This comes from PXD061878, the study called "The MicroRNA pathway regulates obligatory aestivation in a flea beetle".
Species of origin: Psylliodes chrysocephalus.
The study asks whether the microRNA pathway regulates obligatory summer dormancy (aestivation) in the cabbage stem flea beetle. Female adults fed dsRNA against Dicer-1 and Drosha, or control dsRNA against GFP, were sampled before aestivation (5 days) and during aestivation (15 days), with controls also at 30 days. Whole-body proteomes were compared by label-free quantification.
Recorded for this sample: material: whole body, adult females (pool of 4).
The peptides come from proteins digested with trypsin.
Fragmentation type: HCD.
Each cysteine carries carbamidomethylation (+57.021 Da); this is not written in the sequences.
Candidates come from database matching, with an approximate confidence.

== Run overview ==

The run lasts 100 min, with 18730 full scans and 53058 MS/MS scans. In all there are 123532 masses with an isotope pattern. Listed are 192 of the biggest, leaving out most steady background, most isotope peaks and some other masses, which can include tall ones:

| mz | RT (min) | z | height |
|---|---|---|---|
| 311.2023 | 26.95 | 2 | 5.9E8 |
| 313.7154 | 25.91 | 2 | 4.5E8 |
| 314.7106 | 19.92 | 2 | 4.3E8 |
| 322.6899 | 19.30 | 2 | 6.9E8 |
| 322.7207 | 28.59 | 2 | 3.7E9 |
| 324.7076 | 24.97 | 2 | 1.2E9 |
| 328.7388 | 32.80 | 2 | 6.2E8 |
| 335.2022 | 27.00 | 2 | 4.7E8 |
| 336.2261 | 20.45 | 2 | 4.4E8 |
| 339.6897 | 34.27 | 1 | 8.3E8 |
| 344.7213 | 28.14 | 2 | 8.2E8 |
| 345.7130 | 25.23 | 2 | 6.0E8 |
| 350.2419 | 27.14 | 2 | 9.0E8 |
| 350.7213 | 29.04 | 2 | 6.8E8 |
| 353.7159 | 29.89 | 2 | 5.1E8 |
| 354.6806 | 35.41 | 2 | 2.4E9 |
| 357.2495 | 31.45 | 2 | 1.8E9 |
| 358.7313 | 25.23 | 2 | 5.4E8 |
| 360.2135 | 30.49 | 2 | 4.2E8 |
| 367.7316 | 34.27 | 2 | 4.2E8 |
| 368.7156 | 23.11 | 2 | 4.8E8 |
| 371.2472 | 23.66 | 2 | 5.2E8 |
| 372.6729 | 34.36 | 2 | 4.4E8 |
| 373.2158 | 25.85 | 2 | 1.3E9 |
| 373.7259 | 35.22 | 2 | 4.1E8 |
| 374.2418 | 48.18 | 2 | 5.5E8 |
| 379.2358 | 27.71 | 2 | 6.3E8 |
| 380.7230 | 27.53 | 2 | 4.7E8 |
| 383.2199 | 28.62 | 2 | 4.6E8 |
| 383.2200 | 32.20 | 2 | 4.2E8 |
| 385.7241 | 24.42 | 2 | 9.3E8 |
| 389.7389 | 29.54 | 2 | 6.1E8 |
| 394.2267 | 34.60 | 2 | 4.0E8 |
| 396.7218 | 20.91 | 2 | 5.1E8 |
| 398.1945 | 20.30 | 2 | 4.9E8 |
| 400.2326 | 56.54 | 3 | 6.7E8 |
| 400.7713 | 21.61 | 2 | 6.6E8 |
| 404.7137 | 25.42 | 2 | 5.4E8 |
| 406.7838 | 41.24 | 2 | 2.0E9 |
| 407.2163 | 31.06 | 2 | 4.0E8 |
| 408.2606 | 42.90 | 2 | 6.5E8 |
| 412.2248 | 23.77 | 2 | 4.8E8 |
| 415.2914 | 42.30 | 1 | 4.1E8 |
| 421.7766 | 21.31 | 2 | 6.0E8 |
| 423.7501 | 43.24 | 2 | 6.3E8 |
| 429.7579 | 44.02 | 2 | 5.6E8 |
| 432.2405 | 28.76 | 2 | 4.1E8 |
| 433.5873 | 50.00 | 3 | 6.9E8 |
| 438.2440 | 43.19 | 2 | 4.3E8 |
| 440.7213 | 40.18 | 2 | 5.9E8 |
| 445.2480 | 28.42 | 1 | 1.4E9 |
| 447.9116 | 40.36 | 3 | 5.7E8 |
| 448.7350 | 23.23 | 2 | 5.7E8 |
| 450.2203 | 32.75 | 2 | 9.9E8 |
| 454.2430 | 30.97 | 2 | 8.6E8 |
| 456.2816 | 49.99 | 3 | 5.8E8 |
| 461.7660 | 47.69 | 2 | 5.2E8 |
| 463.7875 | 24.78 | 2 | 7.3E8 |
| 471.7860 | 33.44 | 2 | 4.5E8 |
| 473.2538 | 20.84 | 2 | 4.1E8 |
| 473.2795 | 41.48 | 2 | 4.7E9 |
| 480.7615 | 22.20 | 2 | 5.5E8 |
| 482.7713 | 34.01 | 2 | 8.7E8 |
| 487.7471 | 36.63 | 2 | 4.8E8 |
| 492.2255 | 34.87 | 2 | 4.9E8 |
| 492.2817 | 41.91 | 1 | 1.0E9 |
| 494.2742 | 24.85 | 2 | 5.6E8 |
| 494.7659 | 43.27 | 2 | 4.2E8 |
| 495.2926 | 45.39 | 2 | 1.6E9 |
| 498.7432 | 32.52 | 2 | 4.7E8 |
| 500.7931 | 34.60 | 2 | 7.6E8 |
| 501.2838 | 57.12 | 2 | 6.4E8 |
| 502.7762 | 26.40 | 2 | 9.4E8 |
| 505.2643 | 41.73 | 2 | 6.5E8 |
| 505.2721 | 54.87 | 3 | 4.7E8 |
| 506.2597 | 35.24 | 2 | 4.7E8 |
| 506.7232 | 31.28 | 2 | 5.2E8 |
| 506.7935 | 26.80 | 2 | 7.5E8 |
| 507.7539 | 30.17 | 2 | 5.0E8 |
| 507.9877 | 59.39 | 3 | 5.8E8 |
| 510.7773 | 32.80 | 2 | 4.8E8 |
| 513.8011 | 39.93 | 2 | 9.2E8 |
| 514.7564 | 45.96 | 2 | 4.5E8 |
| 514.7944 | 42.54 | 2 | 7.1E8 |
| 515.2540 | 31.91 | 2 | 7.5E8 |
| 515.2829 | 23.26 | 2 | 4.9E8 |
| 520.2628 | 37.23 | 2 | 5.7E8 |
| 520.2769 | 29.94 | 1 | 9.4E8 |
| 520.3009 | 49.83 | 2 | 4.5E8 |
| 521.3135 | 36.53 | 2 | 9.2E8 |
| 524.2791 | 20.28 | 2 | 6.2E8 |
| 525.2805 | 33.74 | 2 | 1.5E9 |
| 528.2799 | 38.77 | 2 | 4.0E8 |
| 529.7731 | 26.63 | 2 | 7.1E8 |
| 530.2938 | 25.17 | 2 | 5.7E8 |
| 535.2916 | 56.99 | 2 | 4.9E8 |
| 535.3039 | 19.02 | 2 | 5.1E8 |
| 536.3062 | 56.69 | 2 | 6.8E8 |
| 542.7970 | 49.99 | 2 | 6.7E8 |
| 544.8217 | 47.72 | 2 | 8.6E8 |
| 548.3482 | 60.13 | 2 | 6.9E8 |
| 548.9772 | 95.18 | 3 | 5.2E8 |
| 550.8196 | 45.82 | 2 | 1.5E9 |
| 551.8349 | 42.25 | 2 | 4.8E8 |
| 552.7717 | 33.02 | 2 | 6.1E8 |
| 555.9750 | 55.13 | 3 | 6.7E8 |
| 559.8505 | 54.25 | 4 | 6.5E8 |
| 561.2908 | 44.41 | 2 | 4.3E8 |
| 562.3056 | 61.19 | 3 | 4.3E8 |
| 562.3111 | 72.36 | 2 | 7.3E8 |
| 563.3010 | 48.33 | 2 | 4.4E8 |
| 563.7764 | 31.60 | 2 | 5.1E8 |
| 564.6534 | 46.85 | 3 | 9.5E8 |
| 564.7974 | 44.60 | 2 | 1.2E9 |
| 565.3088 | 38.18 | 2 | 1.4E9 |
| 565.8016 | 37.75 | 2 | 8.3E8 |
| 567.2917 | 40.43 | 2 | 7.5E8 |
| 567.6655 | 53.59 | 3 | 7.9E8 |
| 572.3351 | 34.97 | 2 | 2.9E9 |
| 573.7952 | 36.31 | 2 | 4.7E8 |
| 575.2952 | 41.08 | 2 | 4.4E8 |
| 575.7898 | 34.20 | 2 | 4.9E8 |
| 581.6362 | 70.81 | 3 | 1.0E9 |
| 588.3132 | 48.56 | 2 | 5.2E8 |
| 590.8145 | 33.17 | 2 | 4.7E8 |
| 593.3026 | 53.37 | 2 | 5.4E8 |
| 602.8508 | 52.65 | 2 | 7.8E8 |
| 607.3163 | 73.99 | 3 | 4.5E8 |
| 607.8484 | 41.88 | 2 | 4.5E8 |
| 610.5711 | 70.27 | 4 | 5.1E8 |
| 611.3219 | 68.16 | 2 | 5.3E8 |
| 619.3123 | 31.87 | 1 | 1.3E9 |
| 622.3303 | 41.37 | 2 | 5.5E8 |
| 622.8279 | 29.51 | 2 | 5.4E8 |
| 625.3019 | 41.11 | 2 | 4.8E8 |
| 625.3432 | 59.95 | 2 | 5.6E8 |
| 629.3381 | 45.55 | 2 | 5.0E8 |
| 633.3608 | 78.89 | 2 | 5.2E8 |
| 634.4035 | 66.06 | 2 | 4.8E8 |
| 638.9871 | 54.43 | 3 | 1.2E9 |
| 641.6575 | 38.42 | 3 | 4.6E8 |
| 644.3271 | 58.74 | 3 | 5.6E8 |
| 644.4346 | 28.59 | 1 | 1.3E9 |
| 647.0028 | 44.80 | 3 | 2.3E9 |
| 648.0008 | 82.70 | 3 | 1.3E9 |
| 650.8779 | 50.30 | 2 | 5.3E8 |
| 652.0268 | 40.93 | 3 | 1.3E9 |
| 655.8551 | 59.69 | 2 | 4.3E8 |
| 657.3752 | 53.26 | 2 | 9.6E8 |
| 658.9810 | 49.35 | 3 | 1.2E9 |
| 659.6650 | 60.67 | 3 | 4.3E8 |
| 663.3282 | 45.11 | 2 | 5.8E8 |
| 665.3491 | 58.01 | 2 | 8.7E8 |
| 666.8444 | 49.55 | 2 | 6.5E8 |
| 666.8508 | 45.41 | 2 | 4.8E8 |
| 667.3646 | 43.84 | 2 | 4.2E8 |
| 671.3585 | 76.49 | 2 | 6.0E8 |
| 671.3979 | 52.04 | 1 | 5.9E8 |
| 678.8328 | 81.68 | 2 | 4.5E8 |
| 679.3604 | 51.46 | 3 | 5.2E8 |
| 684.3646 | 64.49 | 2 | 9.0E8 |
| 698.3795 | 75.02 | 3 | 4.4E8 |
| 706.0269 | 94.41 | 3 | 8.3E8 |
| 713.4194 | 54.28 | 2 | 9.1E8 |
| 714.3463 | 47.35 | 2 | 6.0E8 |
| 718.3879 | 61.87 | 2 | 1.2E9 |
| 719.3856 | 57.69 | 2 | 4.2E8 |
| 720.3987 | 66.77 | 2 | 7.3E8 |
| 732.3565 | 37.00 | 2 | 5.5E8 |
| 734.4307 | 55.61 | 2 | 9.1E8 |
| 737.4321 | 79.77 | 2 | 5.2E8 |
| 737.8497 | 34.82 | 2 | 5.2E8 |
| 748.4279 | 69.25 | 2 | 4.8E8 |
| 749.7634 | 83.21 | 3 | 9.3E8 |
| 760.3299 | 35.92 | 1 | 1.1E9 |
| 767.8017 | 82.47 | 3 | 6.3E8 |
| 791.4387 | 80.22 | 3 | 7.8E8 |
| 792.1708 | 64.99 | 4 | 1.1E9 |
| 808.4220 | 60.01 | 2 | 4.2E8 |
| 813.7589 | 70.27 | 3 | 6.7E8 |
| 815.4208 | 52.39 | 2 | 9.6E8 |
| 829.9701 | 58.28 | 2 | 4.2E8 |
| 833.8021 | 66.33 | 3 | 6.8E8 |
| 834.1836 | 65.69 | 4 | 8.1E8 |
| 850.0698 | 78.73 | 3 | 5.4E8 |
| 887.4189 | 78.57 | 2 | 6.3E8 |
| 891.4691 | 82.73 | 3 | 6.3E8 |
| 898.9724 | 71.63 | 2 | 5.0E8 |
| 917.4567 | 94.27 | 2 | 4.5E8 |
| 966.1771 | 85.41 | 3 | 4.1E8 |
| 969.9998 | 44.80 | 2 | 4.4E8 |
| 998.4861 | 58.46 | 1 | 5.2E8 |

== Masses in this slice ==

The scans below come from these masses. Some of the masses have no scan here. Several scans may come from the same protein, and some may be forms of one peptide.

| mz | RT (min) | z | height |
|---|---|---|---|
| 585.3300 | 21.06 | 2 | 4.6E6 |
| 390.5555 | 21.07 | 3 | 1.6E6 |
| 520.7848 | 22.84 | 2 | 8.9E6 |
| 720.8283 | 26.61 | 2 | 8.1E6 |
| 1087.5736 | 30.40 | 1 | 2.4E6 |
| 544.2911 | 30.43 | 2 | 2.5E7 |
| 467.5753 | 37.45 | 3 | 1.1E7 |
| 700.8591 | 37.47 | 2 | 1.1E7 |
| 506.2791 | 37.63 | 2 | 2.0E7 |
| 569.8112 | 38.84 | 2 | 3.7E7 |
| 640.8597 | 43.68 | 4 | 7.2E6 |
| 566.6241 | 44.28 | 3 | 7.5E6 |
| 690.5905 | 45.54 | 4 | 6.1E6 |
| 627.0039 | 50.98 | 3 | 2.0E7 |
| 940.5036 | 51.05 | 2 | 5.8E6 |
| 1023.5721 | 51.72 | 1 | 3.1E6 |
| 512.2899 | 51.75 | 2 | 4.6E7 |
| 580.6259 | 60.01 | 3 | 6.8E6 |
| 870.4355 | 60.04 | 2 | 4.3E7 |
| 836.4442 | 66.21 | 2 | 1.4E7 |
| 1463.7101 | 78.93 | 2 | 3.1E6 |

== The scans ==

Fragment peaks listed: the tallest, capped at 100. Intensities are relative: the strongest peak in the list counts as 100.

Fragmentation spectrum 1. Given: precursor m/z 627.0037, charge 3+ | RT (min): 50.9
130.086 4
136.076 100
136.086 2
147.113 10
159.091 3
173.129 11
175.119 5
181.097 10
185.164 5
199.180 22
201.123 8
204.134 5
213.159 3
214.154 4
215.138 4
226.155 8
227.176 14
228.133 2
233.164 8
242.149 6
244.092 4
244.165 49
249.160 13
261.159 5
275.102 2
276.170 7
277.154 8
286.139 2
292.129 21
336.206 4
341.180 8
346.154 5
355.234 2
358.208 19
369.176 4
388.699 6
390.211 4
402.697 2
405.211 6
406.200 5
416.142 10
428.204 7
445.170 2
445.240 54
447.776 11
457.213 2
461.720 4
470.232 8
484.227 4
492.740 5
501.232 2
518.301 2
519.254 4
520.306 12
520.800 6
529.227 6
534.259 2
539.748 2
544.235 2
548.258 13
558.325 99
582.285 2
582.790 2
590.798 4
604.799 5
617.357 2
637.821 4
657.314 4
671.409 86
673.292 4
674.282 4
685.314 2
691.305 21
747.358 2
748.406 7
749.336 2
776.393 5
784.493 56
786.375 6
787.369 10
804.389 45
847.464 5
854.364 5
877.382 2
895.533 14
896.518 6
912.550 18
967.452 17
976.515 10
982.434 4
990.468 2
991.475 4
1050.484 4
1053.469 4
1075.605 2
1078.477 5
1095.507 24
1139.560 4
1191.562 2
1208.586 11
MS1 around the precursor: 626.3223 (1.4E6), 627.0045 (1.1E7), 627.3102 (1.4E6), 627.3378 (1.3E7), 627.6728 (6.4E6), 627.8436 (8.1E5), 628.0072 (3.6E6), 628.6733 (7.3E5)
Fragment ions:
m/z 147.113: y1 +K
m/z 244.165: y2 +P
m/z 358.208: y3 +N
m/z 445.240: y4 +S
m/z 558.325: y5 +I
m/z 671.409: y6 +I
m/z 336.206: y6++
m/z 784.493: y7 +L
m/z 912.550: y8 +Q
m/z 1075.605: y9 +Y
m/z 276.170: b2 +FK
m/z 390.211: b3 +N
m/z 519.254: b4 +E
m/z 691.305: b6 +GD
m/z 346.154: b6++
m/z 804.389: b7 +I
m/z 402.697: b7++
m/z 967.452: b8 +Y
m/z 484.227: b8++
m/z 1095.507: b9 +Q
m/z 548.258: b9++
m/z 1208.586: b10 +L
m/z 604.799: b10++
m/z 130.086: y1-NH3
m/z 226.155: y2-H2O
m/z 341.180: y3-NH3
m/z 895.533: y8-NH3
m/z 447.776: y8-H2O++
m/z 673.292: b6-H2O
m/z 674.282: b6-NH3
m/z 786.375: b7-H2O
m/z 787.369: b7-NH3
m/z 1078.477: b9-NH3
m/z 539.748: b9-NH3++
m/z 1191.562: b10-NH3
m/z 776.393: a7
m/z 173.129: IS-CO internal
m/z 199.180: LI-CO internal
m/z 201.123: IS internal
m/z 214.154: QL-CO internal
m/z 227.176: LI internal
m/z 242.149: QL internal
m/z 244.092: NE internal
m/z 249.160: IY-CO internal
m/z 277.154: IY internal
m/z 286.139: GDI internal
m/z 292.129: YQ internal
m/z 355.234: QLI internal
m/z 405.211: IYQ internal
m/z 416.142: NEGD internal
m/z 136.076: immonium Y
Peptide call: FKNEGDIYQLIISNPK, 99%
From: non-specific serine/threonine protein kinase (PSYICH_LOCUS4557, A0A9P0CR31)

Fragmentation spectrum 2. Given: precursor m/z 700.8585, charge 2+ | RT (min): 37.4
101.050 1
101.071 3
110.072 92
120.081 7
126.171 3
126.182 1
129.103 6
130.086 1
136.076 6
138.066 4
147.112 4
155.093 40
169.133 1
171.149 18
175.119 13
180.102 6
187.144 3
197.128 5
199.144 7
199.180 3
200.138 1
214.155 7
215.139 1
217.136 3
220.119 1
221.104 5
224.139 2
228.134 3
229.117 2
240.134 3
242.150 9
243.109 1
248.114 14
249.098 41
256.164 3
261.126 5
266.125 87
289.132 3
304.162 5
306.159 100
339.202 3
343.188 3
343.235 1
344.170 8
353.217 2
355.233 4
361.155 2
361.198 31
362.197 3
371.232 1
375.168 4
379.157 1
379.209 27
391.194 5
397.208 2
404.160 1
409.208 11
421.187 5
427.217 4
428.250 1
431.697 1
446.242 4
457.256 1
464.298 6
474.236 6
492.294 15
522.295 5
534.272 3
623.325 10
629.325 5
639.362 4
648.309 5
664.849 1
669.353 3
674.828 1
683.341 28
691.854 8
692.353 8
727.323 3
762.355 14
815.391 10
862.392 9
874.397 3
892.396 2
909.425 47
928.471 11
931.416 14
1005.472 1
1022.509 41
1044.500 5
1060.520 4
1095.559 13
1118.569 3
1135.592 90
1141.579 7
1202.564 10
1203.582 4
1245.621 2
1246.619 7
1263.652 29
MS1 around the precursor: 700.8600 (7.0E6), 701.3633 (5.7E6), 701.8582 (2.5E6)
Fragment ions:
m/z 175.119: y1 +R
m/z 306.159: y2 +M
m/z 421.187: y3 +D
m/z 534.272: y4 +L
m/z 648.309: y5 +N
m/z 762.355: y6 +N
m/z 909.425: y7 +F
m/z 1022.509: y8 +I
m/z 1135.592: y9 +L
m/z 1263.652: y10 +Q
m/z 266.125: b2 +HQ
m/z 379.209: b3 +L
m/z 492.294: b4 +I
m/z 639.362: b5 +F
m/z 1095.559: b9
m/z 289.132: y2-NH3
m/z 404.160: y3-NH3
m/z 892.396: y7-NH3
m/z 1118.569: y9-NH3
m/z 1246.619: y10-NH3
m/z 623.325: y10-H2O++
m/z 248.114: b2-H2O
m/z 249.098: b2-NH3
m/z 361.198: b3-H2O
m/z 464.298: a4
m/z 691.854: precursor-H2O++
m/z 200.138: NL-CO internal
m/z 214.155: QL-CO internal
m/z 228.134: NL internal
m/z 229.117: LD internal
m/z 242.150: QL internal
m/z 355.233: QLI internal
m/z 101.071: immonium Q
m/z 110.072: immonium H
m/z 120.081: immonium F
m/z 692.353: precursor-H2O++ iso1
Peptide call: HQLIFNNLDMR, 99%
From: non-specific serine/threonine protein kinase (PSYICH_LOCUS4557, A0A9P0CR31)

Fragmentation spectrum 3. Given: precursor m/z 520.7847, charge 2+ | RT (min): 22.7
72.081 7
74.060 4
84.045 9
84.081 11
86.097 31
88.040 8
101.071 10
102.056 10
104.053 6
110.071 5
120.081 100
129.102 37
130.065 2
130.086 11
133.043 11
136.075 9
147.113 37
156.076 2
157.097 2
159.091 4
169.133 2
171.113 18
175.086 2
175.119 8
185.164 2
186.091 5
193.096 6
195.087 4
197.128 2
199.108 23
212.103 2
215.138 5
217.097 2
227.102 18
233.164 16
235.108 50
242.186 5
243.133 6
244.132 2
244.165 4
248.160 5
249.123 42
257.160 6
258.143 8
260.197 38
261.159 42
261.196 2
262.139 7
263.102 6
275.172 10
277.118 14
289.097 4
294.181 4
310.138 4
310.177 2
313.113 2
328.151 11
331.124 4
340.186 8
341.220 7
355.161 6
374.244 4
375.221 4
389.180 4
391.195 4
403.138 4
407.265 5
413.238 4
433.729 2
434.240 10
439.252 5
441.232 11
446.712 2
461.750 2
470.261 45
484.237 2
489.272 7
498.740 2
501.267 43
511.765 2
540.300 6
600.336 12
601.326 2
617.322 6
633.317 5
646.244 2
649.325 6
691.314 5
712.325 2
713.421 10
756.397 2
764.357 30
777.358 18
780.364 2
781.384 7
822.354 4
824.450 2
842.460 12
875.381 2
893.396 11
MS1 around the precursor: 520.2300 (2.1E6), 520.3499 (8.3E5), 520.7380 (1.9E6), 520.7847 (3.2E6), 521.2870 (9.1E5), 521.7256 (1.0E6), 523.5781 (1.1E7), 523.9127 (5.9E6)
Fragment ions:
m/z 147.113: y1 +K
m/z 275.172: y2 +Q
m/z 501.267: y4 +PE
m/z 600.336: y5 +V
m/z 713.421: y6 +L
m/z 842.460: y7 +E
m/z 470.261: y8++ +P
m/z 199.108: b2 +TP
m/z 328.151: b3 +E
m/z 441.232: b4 +L
m/z 540.300: b5 +V
m/z 129.102: y1-H2O
m/z 130.086: y1-NH3
m/z 257.160: y2-H2O
m/z 258.143: y2-NH3
m/z 484.237: y4-NH3
m/z 824.450: y7-H2O
m/z 461.750: y8-NH3++
m/z 310.138: b3-H2O
m/z 74.060: a1
m/z 171.113: a2
m/z 413.238: a4
m/z 340.186: PEL internal
m/z 355.161: PEQ internal
m/z 439.252: PELV internal
m/z 72.081: immonium V
m/z 84.045: immonium E-H2O
m/z 84.081: immonium K-NH3
m/z 86.097: immonium L/I
m/z 101.071: immonium Q
m/z 102.056: immonium E
Peptide call: TPELVPEQK, 99%
From: non-specific serine/threonine protein kinase (PSYICH_LOCUS4557, A0A9P0CR31)

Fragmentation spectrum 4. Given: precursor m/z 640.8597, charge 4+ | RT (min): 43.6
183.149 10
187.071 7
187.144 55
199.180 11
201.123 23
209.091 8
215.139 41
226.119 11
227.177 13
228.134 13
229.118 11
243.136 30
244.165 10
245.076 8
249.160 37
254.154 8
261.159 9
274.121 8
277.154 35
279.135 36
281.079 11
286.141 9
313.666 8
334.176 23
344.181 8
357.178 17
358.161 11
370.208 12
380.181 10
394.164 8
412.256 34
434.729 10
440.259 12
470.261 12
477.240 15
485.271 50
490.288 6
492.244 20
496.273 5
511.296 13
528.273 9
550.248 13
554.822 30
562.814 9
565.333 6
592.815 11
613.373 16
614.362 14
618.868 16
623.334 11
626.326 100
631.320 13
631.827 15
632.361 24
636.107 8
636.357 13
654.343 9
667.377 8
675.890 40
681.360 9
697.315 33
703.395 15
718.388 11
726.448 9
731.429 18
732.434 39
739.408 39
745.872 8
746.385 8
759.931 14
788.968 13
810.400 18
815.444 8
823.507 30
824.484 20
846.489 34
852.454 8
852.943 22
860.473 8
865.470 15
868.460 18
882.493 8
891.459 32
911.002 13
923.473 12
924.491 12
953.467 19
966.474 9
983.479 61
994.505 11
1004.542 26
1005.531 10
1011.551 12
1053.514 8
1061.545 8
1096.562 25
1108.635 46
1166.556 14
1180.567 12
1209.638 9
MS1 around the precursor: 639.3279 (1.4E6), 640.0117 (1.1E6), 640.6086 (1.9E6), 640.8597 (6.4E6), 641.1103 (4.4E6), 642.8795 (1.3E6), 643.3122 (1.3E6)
Fragment ions:
m/z 244.165: y2 +PK
m/z 485.271: y5 +PSG
m/z 243.136: y5++
m/z 613.373: y6 +K
m/z 726.448: y7 +L
m/z 823.507: y8 +P
m/z 412.256: y8++
m/z 1108.635: y11 +PST
m/z 554.822: y11++
m/z 618.868: y12++ +K
m/z 675.890: y13++ +N
m/z 732.434: y14++ +I
m/z 788.968: y15++ +L
m/z 846.489: y16++ +D
m/z 911.002: y17++ +E
m/z 440.259: b4
m/z 511.296: b5 +A
m/z 626.326: b6 +D
m/z 313.666: b6++
m/z 739.408: b7 +L
m/z 370.208: b7++
m/z 868.460: b8 +E
m/z 434.729: b8++
m/z 983.479: b9 +D
m/z 492.244: b9++
m/z 1096.562: b10 +L
m/z 1209.638: b11 +I
m/z 667.377: y13-NH3++
m/z 636.107: precursor-H2O++++
m/z 636.357: precursor-NH3++++
m/z 187.071: AD internal
m/z 199.180: LI-CO internal
m/z 201.123: DL-CO internal
m/z 227.177: LI internal
m/z 228.134: IN internal
m/z 229.118: DL internal
m/z 245.076: ED internal
m/z 286.141: VAD internal
m/z 358.161: DLE internal
m/z 496.273: PSTPL internal
Peptide call: RPSVADLEDLINKPSTPLKPSGPK at M+1, 99%
From: non-specific serine/threonine protein kinase (PSYICH_LOCUS4557, A0A9P0CR31)

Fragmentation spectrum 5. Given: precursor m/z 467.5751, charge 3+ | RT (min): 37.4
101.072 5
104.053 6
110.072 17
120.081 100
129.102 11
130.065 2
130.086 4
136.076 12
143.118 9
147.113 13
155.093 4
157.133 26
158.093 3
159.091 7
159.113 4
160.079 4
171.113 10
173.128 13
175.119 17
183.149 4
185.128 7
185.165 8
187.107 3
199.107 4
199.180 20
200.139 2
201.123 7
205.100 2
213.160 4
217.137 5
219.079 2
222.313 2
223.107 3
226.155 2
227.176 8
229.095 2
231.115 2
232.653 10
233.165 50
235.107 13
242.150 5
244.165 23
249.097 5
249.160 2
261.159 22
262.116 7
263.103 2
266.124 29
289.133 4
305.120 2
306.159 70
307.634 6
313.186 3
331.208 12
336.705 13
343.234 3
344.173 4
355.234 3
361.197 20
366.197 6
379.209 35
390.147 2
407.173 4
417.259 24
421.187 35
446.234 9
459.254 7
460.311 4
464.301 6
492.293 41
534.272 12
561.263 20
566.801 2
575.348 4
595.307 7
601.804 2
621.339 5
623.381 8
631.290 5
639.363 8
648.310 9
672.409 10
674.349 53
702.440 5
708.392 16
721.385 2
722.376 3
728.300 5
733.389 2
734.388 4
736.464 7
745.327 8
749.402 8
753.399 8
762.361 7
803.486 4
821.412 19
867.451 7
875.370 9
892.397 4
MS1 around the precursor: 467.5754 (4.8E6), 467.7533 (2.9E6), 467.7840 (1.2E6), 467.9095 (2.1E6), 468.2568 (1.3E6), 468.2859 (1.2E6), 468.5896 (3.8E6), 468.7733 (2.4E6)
The same neutral mass as scan 2, in a different charge state and at about the same time. Shared peaks include scan 2's b4, b5, y1, y2, y3, y4, y5 and y6.
Fragment ions:
m/z 175.119: y1 +R
m/z 306.159: y2 +M
m/z 421.187: y3 +D
m/z 534.272: y4 +L
m/z 648.310: y5 +N
m/z 762.361: y6 +N
m/z 266.124: b2 +HQ
m/z 379.209: b3 +L
m/z 492.293: b4 +I
m/z 639.363: b5 +F
m/z 753.399: b6 +N
m/z 867.451: b7 +N
m/z 158.093: y1-NH3
m/z 289.133: y2-NH3
m/z 631.290: y5-NH3
m/z 745.327: y6-NH3
m/z 892.397: y7-NH3
m/z 249.097: b2-NH3
m/z 361.197: b3-H2O
m/z 464.301: a4
m/z 199.180: LI-CO internal
m/z 227.176: LI internal
m/z 229.095: NN internal
m/z 233.165: IF-CO internal
m/z 242.150: QL internal
m/z 261.159: IF internal
m/z 262.116: FN internal
m/z 355.234: QLI internal
m/z 101.072: immonium Q
m/z 104.053: immonium M
m/z 110.072: immonium H
m/z 120.081: immonium F
Peptide call: HQLIFNNLDMR, 99%
From: non-specific serine/threonine protein kinase (PSYICH_LOCUS4557, A0A9P0CR31)
Apparently also in the isolation window: ALQMFVPK/2 at m/z 467.27, with y1 147.113, b2 185.128, y2 244.165, b3 313.186, y3 343.234, y5 621.339, y6 749.402

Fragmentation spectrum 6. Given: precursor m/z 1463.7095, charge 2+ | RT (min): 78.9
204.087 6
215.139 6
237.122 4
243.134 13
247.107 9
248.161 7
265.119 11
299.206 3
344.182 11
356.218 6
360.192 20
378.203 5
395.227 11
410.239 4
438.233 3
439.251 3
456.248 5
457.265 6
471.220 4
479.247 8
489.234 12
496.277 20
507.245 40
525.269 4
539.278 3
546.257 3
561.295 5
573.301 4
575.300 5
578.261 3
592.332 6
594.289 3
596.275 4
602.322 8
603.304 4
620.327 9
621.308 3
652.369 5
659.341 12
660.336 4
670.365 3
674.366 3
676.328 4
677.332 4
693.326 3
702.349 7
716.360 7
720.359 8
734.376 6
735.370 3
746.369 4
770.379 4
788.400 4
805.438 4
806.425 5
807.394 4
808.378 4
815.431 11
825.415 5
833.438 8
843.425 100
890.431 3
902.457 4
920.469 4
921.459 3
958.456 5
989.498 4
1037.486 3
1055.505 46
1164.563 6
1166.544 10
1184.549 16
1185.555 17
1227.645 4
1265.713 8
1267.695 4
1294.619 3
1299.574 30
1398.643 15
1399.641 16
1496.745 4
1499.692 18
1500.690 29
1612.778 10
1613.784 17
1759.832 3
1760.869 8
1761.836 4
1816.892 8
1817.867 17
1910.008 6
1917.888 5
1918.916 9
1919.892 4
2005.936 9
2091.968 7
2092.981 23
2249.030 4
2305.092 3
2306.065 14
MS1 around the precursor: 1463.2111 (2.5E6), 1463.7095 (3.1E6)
Fragment ions:
m/z 248.161: y2 +TK
m/z 395.227: y3 +F
m/z 496.277: y4 +T
m/z 659.341: y5 +Y
m/z 746.369: y6 +S
m/z 843.425: y7 +P
m/z 958.456: y8 +D
m/z 1055.505: y9 +P
m/z 1184.549: y10 +E
m/z 1299.574: y11 +D
m/z 1398.643: y12 +V
m/z 1499.692: y13 +T
m/z 1612.778: y14 +L
m/z 1759.832: y15 +F
m/z 2091.968: y19
m/z 2305.092: y22 +GGV
m/z 265.119: b2 +YT
m/z 378.203: b3 +I
m/z 507.245: b4 +E
m/z 620.327: b5 +I
m/z 734.376: b7 +GG
m/z 833.438: b8 +V
m/z 920.469: b9 +S
m/z 479.247: y4-NH3
m/z 825.415: y7-H2O
m/z 1037.486: y9-H2O
m/z 1166.544: y10-H2O
m/z 247.107: b2-H2O
m/z 360.192: b3-H2O
m/z 489.234: b4-H2O
m/z 602.322: b5-H2O
m/z 716.360: b7-H2O
m/z 815.431: b8-H2O
m/z 902.457: b9-H2O
m/z 989.498: b10-H2O
m/z 237.122: a2
m/z 592.332: a5
m/z 215.139: TI internal
m/z 243.134: IE internal
m/z 344.182: TIE internal
m/z 356.218: IEI internal
m/z 457.265: TIEI internal
m/z 596.275: PSYTF internal
m/z 1185.555: y10 iso1
m/z 1399.641: y12 iso1
m/z 1500.690: y13 iso1
m/z 1613.784: y14 iso1
m/z 2092.981: y19 iso1
Peptide call: YTIEIGGVSSTGFLTVDEPDPSYTFTK at M+2, 99%
From: non-specific serine/threonine protein kinase (PSYICH_LOCUS4557, A0A9P0CR31)

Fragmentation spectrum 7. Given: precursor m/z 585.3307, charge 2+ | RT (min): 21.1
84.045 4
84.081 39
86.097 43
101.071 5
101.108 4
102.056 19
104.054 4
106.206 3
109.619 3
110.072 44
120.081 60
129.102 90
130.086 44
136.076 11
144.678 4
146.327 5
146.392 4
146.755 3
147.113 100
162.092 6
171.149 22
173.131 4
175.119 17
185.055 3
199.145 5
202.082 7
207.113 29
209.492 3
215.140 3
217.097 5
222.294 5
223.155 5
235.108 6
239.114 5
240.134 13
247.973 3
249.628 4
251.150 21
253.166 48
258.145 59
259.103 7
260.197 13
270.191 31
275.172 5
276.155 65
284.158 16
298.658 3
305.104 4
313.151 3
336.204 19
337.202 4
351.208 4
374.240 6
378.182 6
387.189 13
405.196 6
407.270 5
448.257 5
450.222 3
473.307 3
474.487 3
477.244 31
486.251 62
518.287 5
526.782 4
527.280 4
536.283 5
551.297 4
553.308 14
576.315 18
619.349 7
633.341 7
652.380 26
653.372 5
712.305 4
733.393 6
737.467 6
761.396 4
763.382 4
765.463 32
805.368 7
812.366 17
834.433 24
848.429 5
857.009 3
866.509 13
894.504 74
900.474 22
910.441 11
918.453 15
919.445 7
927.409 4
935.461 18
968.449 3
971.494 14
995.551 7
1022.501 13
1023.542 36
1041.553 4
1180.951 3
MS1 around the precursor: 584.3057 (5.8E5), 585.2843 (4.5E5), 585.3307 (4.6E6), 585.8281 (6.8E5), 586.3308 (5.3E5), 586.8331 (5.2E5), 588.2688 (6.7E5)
Fragment ions:
m/z 147.113: y1 +K
m/z 276.155: y2 +E
m/z 405.196: y3 +E
m/z 518.287: y4 +L
m/z 900.474: y8
m/z 270.191: b2 +LR
m/z 553.308: b5 +PGE
m/z 652.380: b6 +V
m/z 765.463: b7 +L
m/z 894.504: b8 +E
m/z 1023.542: b9 +E
m/z 129.102: y1-H2O
m/z 130.086: y1-NH3
m/z 258.145: y2-H2O
m/z 387.189: y3-H2O
m/z 253.166: b2-NH3
m/z 536.283: b5-NH3
m/z 737.467: a7
m/z 866.509: a8
m/z 995.551: a9
m/z 576.315: precursor-H2O++
m/z 84.045: immonium E-H2O
m/z 84.081: immonium K-NH3
m/z 86.097: immonium L/I
m/z 101.108: immonium K
m/z 102.056: immonium E
Peptide call: LRPGEVLEEK, 99%
From: non-specific serine/threonine protein kinase (PSYICH_LOCUS4557, A0A9P0CR31)
Apparently also in the isolation window: FSSSQCVNLK/2 at m/z 585.29, with b2 235.108, y2 260.197, y3 374.240, y4 473.307, y5 633.341, y6 761.396, y7 848.429, y8 935.461

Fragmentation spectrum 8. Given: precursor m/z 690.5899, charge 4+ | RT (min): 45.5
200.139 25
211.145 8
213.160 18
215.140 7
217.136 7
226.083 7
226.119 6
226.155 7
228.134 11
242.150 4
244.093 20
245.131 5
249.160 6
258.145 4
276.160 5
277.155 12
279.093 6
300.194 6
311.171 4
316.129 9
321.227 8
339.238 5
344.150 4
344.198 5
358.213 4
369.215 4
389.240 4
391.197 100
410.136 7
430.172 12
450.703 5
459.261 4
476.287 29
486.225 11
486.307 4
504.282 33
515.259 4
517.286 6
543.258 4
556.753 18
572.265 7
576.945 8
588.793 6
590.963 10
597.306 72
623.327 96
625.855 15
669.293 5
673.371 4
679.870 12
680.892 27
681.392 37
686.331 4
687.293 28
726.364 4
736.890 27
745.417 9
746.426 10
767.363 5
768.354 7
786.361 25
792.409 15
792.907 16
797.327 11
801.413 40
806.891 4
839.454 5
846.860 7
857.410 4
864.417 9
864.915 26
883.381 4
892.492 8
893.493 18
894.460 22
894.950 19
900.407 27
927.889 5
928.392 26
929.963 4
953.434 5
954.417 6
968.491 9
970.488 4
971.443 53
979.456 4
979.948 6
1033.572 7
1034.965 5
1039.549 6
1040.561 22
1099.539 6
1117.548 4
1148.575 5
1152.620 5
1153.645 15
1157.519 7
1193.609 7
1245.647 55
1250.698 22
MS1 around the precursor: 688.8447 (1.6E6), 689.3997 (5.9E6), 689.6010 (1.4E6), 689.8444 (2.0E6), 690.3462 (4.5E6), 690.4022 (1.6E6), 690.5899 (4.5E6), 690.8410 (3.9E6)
Fragment ions:
m/z 276.160: y2 +EK
m/z 389.240: y3 +L
m/z 1033.572: y8
m/z 517.286: y8++
m/z 1245.647: y10 +PD
m/z 623.327: y10++
m/z 679.870: y11++ +I
m/z 736.890: y12++ +N
m/z 801.413: y13++ +E
m/z 894.460: y14++ +W
m/z 929.963: y15++ +A
m/z 572.265: b5
m/z 687.293: b6 +D
m/z 344.150: b6++
m/z 786.361: b7 +V
m/z 900.407: b8 +N
m/z 450.703: b8++
m/z 971.443: b9 +A
m/z 486.225: b9++
m/z 1157.519: b10 +W
m/z 258.145: y2-H2O
m/z 792.409: y13-H2O++
m/z 792.907: y13-NH3++
m/z 768.354: b7-H2O
m/z 883.381: b8-NH3
m/z 953.434: b9-H2O
m/z 954.417: b9-NH3
m/z 430.172: WEN internal
m/z 543.258: WENI internal
Peptide call: KGEQEDVNAWENIPDYERPVLEK at M+1, 99%
From: non-specific serine/threonine protein kinase (PSYICH_LOCUS4557, A0A9P0CR31)

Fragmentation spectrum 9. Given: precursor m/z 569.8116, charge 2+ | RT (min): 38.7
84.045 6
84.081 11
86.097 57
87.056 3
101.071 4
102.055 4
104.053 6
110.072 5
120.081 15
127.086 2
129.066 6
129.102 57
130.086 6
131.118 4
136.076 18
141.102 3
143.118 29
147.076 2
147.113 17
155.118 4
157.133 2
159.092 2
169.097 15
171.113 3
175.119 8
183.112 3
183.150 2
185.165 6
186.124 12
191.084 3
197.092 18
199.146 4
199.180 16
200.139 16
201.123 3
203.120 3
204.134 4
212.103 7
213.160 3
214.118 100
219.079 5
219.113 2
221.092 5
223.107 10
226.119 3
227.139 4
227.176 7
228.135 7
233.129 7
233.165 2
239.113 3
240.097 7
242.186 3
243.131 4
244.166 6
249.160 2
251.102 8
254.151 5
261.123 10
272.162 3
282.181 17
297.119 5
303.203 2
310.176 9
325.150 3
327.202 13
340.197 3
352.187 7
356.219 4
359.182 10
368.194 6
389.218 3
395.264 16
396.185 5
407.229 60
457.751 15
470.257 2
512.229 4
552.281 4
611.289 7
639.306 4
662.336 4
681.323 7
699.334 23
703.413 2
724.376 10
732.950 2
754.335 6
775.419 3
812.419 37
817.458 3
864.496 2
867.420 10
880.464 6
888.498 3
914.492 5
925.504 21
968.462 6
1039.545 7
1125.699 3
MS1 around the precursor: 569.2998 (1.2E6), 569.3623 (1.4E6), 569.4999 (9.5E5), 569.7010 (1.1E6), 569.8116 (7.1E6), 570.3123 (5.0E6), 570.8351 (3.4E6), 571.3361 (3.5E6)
Fragment ions:
m/z 147.113: y1 +K
m/z 310.176: y2 +Y
m/z 407.229: y3 +P
m/z 699.334: y5 +EY
m/z 812.419: y6 +I
m/z 925.504: y7 +I
m/z 1039.545: y8 +N
m/z 214.118: b2 +VN
m/z 327.202: b3 +I
m/z 129.102: y1-H2O
m/z 130.086: y1-NH3
m/z 389.218: y3-H2O
m/z 552.281: y4-H2O
m/z 681.323: y5-H2O
m/z 197.092: b2-NH3
m/z 186.124: a2
m/z 199.180: II-CO internal
m/z 200.139: NI-CO internal
m/z 227.176: II internal
m/z 228.135: NI internal
m/z 233.129: YP-CO internal
m/z 261.123: YP internal
m/z 356.219: IIE internal
m/z 470.257: NIIE internal
m/z 84.045: immonium E-H2O
m/z 84.081: immonium K-NH3
m/z 86.097: immonium L/I
m/z 87.056: immonium N
m/z 102.055: immonium E
m/z 136.076: immonium Y
Peptide call: VNIIEYPYK, 99%
From: non-specific serine/threonine protein kinase (PSYICH_LOCUS4557, A0A9P0CR31)

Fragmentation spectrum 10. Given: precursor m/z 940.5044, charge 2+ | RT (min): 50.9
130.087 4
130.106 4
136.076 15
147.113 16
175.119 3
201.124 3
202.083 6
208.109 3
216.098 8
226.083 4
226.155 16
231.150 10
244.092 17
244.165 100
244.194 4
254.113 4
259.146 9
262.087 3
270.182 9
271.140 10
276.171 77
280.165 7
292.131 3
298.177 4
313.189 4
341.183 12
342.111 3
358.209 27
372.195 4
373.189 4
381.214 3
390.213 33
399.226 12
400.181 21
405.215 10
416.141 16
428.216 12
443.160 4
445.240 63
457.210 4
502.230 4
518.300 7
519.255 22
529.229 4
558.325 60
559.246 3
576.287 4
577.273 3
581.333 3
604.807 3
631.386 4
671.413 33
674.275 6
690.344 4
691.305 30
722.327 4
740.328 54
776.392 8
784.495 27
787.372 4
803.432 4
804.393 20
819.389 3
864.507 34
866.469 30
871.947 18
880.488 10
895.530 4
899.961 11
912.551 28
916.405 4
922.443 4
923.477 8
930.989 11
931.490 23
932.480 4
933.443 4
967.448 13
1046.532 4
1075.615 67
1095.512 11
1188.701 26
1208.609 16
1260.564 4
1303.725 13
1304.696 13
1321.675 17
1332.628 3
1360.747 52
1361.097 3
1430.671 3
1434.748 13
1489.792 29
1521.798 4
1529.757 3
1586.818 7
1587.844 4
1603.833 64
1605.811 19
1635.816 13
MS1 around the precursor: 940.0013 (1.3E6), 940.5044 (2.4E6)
Fragment ions:
m/z 147.113: y1 +K
m/z 244.165: y2 +P
m/z 358.209: y3 +N
m/z 445.240: y4 +S
m/z 558.325: y5 +I
m/z 671.413: y6 +I
m/z 784.495: y7 +L
m/z 912.551: y8 +Q
m/z 1075.615: y9 +Y
m/z 1188.701: y10 +I
m/z 1303.725: y11 +D
m/z 1360.747: y12 +G
m/z 1489.792: y13 +E
m/z 1603.833: y14 +N
m/z 866.469: y15++ +K
m/z 276.171: b2 +FK
m/z 390.213: b3 +N
m/z 519.255: b4 +E
m/z 691.305: b6 +GD
m/z 804.393: b7 +I
m/z 967.448: b8 +Y
m/z 1095.512: b9 +Q
m/z 604.807: b10++ +L
m/z 1321.675: b11 +I
m/z 1434.748: b12 +I
m/z 1521.798: b13 +S
m/z 130.087: y1-NH3
m/z 226.155: y2-H2O
m/z 341.183: y3-NH3
m/z 428.216: y4-NH3
m/z 895.530: y8-NH3
m/z 1586.818: y14-NH3
m/z 259.146: b2-NH3
m/z 373.189: b3-NH3
m/z 502.230: b4-NH3
m/z 559.246: b5-NH3
m/z 674.275: b6-NH3
m/z 776.392: a7
m/z 930.989: precursor-H2O++
m/z 931.490: precursor-NH3++
m/z 201.124: IS internal
m/z 202.083: SN internal
m/z 216.098: NE-CO internal
m/z 226.083: NE-H2O internal
m/z 244.092: NE internal
m/z 292.131: YQ internal
m/z 405.215: IYQ internal
m/z 416.141: NEGD internal
m/z 518.300: IYQL internal
m/z 136.076: immonium Y
Peptide call: FKNEGDIYQLIISNPK at M+1, 99%
From: non-specific serine/threonine protein kinase (PSYICH_LOCUS4557, A0A9P0CR31)

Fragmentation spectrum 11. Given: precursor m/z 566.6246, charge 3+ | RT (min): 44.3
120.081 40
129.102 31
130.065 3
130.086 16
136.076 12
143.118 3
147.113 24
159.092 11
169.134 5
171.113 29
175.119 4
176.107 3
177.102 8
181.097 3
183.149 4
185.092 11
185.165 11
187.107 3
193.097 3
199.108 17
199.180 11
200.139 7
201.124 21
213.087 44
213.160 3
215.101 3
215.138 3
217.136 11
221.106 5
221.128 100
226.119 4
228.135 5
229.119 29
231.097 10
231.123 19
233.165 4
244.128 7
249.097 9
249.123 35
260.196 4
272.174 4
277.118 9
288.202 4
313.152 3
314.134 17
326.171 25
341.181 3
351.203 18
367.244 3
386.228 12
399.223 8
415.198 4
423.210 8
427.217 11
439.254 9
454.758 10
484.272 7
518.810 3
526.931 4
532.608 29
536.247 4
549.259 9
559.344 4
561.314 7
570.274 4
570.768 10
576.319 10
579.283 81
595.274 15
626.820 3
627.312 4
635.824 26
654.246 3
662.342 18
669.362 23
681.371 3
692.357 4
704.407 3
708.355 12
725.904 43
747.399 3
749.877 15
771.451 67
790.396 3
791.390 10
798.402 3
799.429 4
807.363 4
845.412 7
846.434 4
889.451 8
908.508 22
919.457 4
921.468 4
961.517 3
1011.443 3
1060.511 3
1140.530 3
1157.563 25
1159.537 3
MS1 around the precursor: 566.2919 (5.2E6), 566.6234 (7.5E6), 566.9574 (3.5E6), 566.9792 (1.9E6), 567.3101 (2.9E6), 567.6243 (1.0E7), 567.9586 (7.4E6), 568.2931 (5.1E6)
Fragment ions:
m/z 147.113: y1 +K
m/z 351.203: y3 +GF
m/z 176.107: y3++
m/z 595.274: y5 +ED
m/z 708.355: y6 +I
m/z 845.412: y7 +H
m/z 423.210: y7++
m/z 1060.511: y9 +TN
m/z 1157.563: y10 +P
m/z 579.283: y10++
m/z 635.824: y11++ +L
m/z 692.357: y12++ +I
m/z 749.877: y13++ +D
m/z 798.402: y14++ +P
m/z 532.608: y14+++
m/z 199.108: b2 +TP
m/z 314.134: b3 +D
m/z 427.217: b4 +I
m/z 129.102: y1-H2O
m/z 130.086: y1-NH3
m/z 1140.530: y10-NH3
m/z 570.274: y10-H2O++
m/z 570.768: y10-NH3++
m/z 626.820: y11-H2O++
m/z 627.312: y11-NH3++
m/z 181.097: b2-H2O
m/z 171.113: a2
m/z 399.223: a4
m/z 313.152: PTN internal
m/z 326.171: PDI internal
m/z 439.254: PDIL internal
m/z 120.081: immonium F
Peptide call: TPDILPTNHIEDGFK at M+1, 99%
From: non-specific serine/threonine protein kinase (PSYICH_LOCUS4557, A0A9P0CR31)

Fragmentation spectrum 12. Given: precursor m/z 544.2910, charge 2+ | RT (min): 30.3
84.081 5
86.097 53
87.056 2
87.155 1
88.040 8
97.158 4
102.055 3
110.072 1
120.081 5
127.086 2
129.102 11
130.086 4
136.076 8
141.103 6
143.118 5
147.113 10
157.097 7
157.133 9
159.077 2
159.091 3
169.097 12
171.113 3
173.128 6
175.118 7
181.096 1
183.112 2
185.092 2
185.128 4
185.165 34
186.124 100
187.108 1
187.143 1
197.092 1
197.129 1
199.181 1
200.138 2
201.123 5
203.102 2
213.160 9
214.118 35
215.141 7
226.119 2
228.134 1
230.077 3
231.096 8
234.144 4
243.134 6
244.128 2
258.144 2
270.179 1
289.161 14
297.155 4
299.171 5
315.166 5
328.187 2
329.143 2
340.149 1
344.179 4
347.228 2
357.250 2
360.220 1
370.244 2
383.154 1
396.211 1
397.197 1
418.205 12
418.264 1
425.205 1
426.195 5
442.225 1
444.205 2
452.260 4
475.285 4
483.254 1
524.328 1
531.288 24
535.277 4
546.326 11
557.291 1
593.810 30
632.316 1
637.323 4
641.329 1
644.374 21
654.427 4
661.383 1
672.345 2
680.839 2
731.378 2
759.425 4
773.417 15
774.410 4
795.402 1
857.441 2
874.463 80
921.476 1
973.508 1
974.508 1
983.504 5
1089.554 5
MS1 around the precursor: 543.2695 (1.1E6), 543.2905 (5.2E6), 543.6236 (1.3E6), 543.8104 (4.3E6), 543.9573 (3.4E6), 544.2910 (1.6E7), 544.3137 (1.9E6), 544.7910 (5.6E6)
Fragment ions:
m/z 175.118: y1 +R
m/z 289.161: y3 +GG
m/z 418.205: y4 +E
m/z 531.288: y5 +I
m/z 644.374: y6 +I
m/z 773.417: y7 +E
m/z 874.463: y8 +T
m/z 214.118: b2 +NV
m/z 315.166: b3 +T
m/z 444.205: b4 +E
m/z 557.291: b5 +I
m/z 857.441: y8-NH3
m/z 197.092: b2-NH3
m/z 297.155: b3-H2O
m/z 426.195: b4-H2O
m/z 87.056: a1
m/z 186.124: a2
m/z 535.277: precursor-H2O++
m/z 173.128: VT-CO internal
m/z 183.112: VT-H2O internal
m/z 201.123: VT internal
m/z 203.102: TE-CO internal
m/z 215.141: EI-CO internal
m/z 231.096: TE internal
m/z 243.134: EI internal
m/z 344.179: TEI internal
m/z 86.097: immonium L/I
m/z 102.055: immonium E
Peptide call: NVTEIIEGGR, 99%
From: non-specific serine/threonine protein kinase (PSYICH_LOCUS4557, A0A9P0CR31)

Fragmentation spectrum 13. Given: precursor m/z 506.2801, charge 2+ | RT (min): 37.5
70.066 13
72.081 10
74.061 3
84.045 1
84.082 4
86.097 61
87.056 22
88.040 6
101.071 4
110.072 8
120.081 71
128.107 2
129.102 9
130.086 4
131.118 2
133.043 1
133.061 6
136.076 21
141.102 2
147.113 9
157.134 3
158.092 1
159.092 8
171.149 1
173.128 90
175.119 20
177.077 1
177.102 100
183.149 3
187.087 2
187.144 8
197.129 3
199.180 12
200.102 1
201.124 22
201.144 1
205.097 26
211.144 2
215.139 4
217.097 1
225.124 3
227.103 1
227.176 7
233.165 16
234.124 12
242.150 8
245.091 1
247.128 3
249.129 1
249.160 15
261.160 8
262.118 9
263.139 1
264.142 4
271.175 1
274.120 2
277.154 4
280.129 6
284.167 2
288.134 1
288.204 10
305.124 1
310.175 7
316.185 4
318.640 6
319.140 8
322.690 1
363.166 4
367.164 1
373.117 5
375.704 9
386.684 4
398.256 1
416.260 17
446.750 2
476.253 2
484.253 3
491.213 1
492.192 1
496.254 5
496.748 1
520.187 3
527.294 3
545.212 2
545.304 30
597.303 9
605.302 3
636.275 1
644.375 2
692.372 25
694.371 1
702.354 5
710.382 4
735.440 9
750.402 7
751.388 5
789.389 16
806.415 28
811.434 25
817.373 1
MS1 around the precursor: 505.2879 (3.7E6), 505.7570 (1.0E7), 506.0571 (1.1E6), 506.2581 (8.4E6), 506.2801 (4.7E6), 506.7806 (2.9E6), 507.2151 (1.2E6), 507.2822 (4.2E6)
Fragment ions:
m/z 147.113: y1 +K
m/z 310.175: y2 +Y
m/z 496.254: y3 +W
m/z 597.303: y4 +T
m/z 710.382: y5 +I
m/z 811.434: y6 +T
m/z 201.124: b2 +TV
m/z 129.102: y1-H2O
m/z 130.086: y1-NH3
m/z 692.372: y5-H2O
m/z 446.750: y7-H2O++
m/z 74.061: a1
m/z 173.128: a2
m/z 316.185: TIT internal
m/z 72.081: immonium V
m/z 84.082: immonium K-NH3
m/z 86.097: immonium L/I
m/z 136.076: immonium Y
m/z 159.092: immonium W
Peptide call: TVTITWYK, 99%
From: non-specific serine/threonine protein kinase (PSYICH_LOCUS4557, A0A9P0CR31)
Apparently also in the isolation window: GFNFEQIR/2 at m/z 505.76, with y1 175.119, b2 205.097, y2 288.204, b3 319.140, y3 416.260, y4 545.304, y6 806.415

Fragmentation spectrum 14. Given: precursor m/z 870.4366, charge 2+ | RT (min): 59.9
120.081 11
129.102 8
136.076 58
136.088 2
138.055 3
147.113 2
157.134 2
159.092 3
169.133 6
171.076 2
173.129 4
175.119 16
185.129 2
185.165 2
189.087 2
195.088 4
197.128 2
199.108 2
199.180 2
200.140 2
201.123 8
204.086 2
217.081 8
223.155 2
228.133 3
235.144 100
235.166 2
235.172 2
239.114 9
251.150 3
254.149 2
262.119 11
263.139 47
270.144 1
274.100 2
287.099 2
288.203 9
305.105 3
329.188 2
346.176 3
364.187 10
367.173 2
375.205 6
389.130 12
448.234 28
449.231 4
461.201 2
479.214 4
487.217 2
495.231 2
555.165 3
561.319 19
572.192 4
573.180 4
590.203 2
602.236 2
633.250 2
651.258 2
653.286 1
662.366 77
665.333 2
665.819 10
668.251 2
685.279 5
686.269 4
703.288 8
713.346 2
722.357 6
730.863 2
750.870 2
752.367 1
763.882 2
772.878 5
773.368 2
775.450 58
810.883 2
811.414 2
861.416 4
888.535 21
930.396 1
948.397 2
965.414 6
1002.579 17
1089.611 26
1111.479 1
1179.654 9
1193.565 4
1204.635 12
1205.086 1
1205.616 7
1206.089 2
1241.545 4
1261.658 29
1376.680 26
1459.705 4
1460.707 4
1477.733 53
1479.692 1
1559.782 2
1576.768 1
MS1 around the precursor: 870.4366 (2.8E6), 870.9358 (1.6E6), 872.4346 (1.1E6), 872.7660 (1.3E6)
Fragment ions:
m/z 175.119: y1 +R
m/z 288.203: y2 +I
m/z 448.234: y3 +C
m/z 561.319: y4 +L
m/z 662.366: y5 +T
m/z 775.450: y6 +I
m/z 888.535: y7 +L
m/z 1002.579: y8 +N
m/z 1089.611: y9 +S
m/z 1204.635: y10 +D
m/z 1261.658: y11 +G
m/z 1376.680: y12 +D
m/z 1477.733: y13 +T
m/z 263.139: b2 +YV
m/z 364.187: b3 +T
m/z 479.214: b4 +D
m/z 651.258: b6 +GD
m/z 965.414: b9 +SNL
m/z 1460.707: y13-NH3
m/z 730.863: y13-NH3++
m/z 1559.782: y14-NH3
m/z 346.176: b3-H2O
m/z 461.201: b4-H2O
m/z 633.250: b6-H2O
m/z 948.397: b9-NH3
m/z 235.144: a2
m/z 173.129: VT-CO internal
m/z 189.087: TD-CO internal
m/z 200.140: NL-CO internal
m/z 201.123: VT internal
m/z 217.081: TD internal
m/z 228.133: NL internal
m/z 389.130: TDGD internal
m/z 136.076: immonium Y
Peptide call: YVTDGDSNLITLCIR, 99%
From: non-specific serine/threonine protein kinase (PSYICH_LOCUS4557, A0A9P0CR31)

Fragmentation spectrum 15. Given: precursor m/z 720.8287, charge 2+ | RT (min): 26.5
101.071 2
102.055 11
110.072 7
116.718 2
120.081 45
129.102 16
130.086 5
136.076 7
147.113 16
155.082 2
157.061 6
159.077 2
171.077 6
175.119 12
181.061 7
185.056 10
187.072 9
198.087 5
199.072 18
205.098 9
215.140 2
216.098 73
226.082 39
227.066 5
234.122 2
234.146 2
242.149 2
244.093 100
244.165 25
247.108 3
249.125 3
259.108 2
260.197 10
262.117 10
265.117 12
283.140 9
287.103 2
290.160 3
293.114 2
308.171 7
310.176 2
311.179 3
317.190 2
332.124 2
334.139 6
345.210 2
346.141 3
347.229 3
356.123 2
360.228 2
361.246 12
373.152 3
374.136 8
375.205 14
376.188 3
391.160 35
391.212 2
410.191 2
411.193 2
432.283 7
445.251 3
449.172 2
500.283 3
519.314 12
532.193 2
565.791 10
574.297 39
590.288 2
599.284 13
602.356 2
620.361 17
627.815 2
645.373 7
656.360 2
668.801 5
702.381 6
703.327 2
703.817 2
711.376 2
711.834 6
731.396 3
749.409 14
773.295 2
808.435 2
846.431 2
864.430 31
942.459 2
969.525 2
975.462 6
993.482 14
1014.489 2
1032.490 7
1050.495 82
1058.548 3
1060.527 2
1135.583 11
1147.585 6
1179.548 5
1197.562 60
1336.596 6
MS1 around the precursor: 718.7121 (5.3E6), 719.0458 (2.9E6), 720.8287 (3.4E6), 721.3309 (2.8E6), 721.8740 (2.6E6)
Fragment ions:
m/z 147.113: y1 +K
m/z 260.197: y2 +L
m/z 361.246: y3 +T
m/z 432.283: y4 +A
m/z 519.314: y5 +S
m/z 620.361: y6 +T
m/z 749.409: y7 +E
m/z 375.205: y7++
m/z 864.430: y8 +D
m/z 993.482: y9 +E
m/z 1050.495: y10 +G
m/z 1197.562: y11 +F
m/z 599.284: y11++
m/z 244.093: b2 +NE
m/z 391.160: b3 +F
m/z 129.102: y1-H2O
m/z 130.086: y1-NH3
m/z 602.356: y6-H2O
m/z 731.396: y7-H2O
m/z 975.462: y9-H2O
m/z 1032.490: y10-H2O
m/z 1179.548: y11-H2O
m/z 226.082: b2-H2O
m/z 227.066: b2-NH3
m/z 373.152: b3-H2O
m/z 374.136: b3-NH3
m/z 216.098: a2
m/z 159.077: SA internal
m/z 187.072: GE internal
m/z 205.098: FG internal
m/z 215.140: TL internal
m/z 334.139: EFG internal
m/z 102.055: immonium E
m/z 120.081: immonium F
Peptide call: NEFGEDETSATLK, 99%
From: non-specific serine/threonine protein kinase (PSYICH_LOCUS4557, A0A9P0CR31)

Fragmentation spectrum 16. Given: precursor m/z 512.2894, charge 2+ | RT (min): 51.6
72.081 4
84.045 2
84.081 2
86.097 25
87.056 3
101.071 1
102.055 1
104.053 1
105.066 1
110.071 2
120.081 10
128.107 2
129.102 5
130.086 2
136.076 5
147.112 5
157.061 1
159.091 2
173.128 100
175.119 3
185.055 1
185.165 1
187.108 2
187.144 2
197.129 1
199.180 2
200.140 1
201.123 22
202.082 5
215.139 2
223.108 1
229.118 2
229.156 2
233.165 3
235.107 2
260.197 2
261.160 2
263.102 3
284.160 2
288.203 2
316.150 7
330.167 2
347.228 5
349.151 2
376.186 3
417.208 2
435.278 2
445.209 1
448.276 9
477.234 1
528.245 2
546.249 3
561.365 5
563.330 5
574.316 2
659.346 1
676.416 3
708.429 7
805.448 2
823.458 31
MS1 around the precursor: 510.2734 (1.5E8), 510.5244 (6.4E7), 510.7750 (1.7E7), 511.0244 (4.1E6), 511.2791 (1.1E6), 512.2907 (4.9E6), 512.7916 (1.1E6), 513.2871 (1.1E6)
Fragment ions:
m/z 147.112: y1 +K
m/z 260.197: y2 +L
m/z 347.228: y3 +S
m/z 448.276: y4 +T
m/z 561.365: y5 +I
m/z 708.429: y6 +F
m/z 823.458: y7 +D
m/z 201.123: b2 +SI
m/z 316.150: b3 +D
m/z 129.102: y1-H2O
m/z 130.086: y1-NH3
m/z 805.448: y7-H2O
m/z 445.209: b4-H2O
m/z 659.346: b6-H2O
m/z 173.128: a2
m/z 187.144: IT-CO internal
m/z 197.129: IT-H2O internal
m/z 215.139: IT internal
m/z 229.118: ID internal
m/z 233.165: FI-CO internal
m/z 235.107: DF-CO internal
m/z 261.160: FI internal
m/z 263.102: DF internal
m/z 376.186: IDF internal
m/z 477.234: DFIT internal
m/z 84.081: immonium K-NH3
m/z 86.097: immonium L/I
m/z 120.081: immonium F
Peptide call: SIDFITSLK, 99%
From: non-specific serine/threonine protein kinase (PSYICH_LOCUS4557, A0A9P0CR31)

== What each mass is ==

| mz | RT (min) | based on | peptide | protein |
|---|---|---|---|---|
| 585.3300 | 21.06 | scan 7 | LRPGEVLEEK | non-specific serine/threonine protein kinase (A0A9P0CR31) |
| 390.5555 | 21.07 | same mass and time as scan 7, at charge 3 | LRPGEVLEEK | non-specific serine/threonine protein kinase (A0A9P0CR31) |
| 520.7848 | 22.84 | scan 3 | TPELVPEQK | non-specific serine/threonine protein kinase (A0A9P0CR31) |
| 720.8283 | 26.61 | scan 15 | NEFGEDETSATLK | non-specific serine/threonine protein kinase (A0A9P0CR31) |
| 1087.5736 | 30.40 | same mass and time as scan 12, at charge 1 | NVTEIIEGGR | non-specific serine/threonine protein kinase (A0A9P0CR31) |
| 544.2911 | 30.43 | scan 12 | NVTEIIEGGR | non-specific serine/threonine protein kinase (A0A9P0CR31) |
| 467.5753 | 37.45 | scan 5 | HQLIFNNLDMR | non-specific serine/threonine protein kinase (A0A9P0CR31) |
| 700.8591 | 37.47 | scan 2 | HQLIFNNLDMR | non-specific serine/threonine protein kinase (A0A9P0CR31) |
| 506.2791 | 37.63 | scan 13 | TVTITWYK | non-specific serine/threonine protein kinase (A0A9P0CR31) |
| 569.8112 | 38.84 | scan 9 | VNIIEYPYK | non-specific serine/threonine protein kinase (A0A9P0CR31) |
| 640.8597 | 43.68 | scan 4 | RPSVADLEDLINKPSTPLKPSGPK at M+1 | non-specific serine/threonine protein kinase (A0A9P0CR31) |
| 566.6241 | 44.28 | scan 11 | TPDILPTNHIEDGFK at M+1 | non-specific serine/threonine protein kinase (A0A9P0CR31) |
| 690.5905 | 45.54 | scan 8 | KGEQEDVNAWENIPDYERPVLEK at M+1 | non-specific serine/threonine protein kinase (A0A9P0CR31) |
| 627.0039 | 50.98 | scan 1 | FKNEGDIYQLIISNPK | non-specific serine/threonine protein kinase (A0A9P0CR31) |
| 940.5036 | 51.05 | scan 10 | FKNEGDIYQLIISNPK at M+1 | non-specific serine/threonine protein kinase (A0A9P0CR31) |
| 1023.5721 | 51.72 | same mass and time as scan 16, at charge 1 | SIDFITSLK | non-specific serine/threonine protein kinase (A0A9P0CR31) |
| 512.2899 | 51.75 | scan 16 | SIDFITSLK | non-specific serine/threonine protein kinase (A0A9P0CR31) |
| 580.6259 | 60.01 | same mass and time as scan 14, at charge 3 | YVTDGDSNLITLCIR | non-specific serine/threonine protein kinase (A0A9P0CR31) |
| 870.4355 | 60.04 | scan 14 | YVTDGDSNLITLCIR | non-specific serine/threonine protein kinase (A0A9P0CR31) |
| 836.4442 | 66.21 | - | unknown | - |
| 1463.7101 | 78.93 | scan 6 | YTIEIGGVSSTGFLTVDEPDPSYTFTK at M+2 | non-specific serine/threonine protein kinase (A0A9P0CR31) |

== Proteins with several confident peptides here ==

- Scans 1, 2, 3, 4, 5, 6, 7, 8, 9, 10, 11, 12, 13, 14, 15 and 16: 14 peptides of non-specific serine/threonine protein kinase (PSYICH_LOCUS4557, A0A9P0CR31). These scans cover residues 765-773, 778-785, 826-838, 1061-1075, 1209-1217, 1286-1308, 1415-1424, 1435-1458, 1498-1507, 1510-1524, 1652-1667, 1674-1700, 1782-1790 and 1932-1942 of its 8904 residues.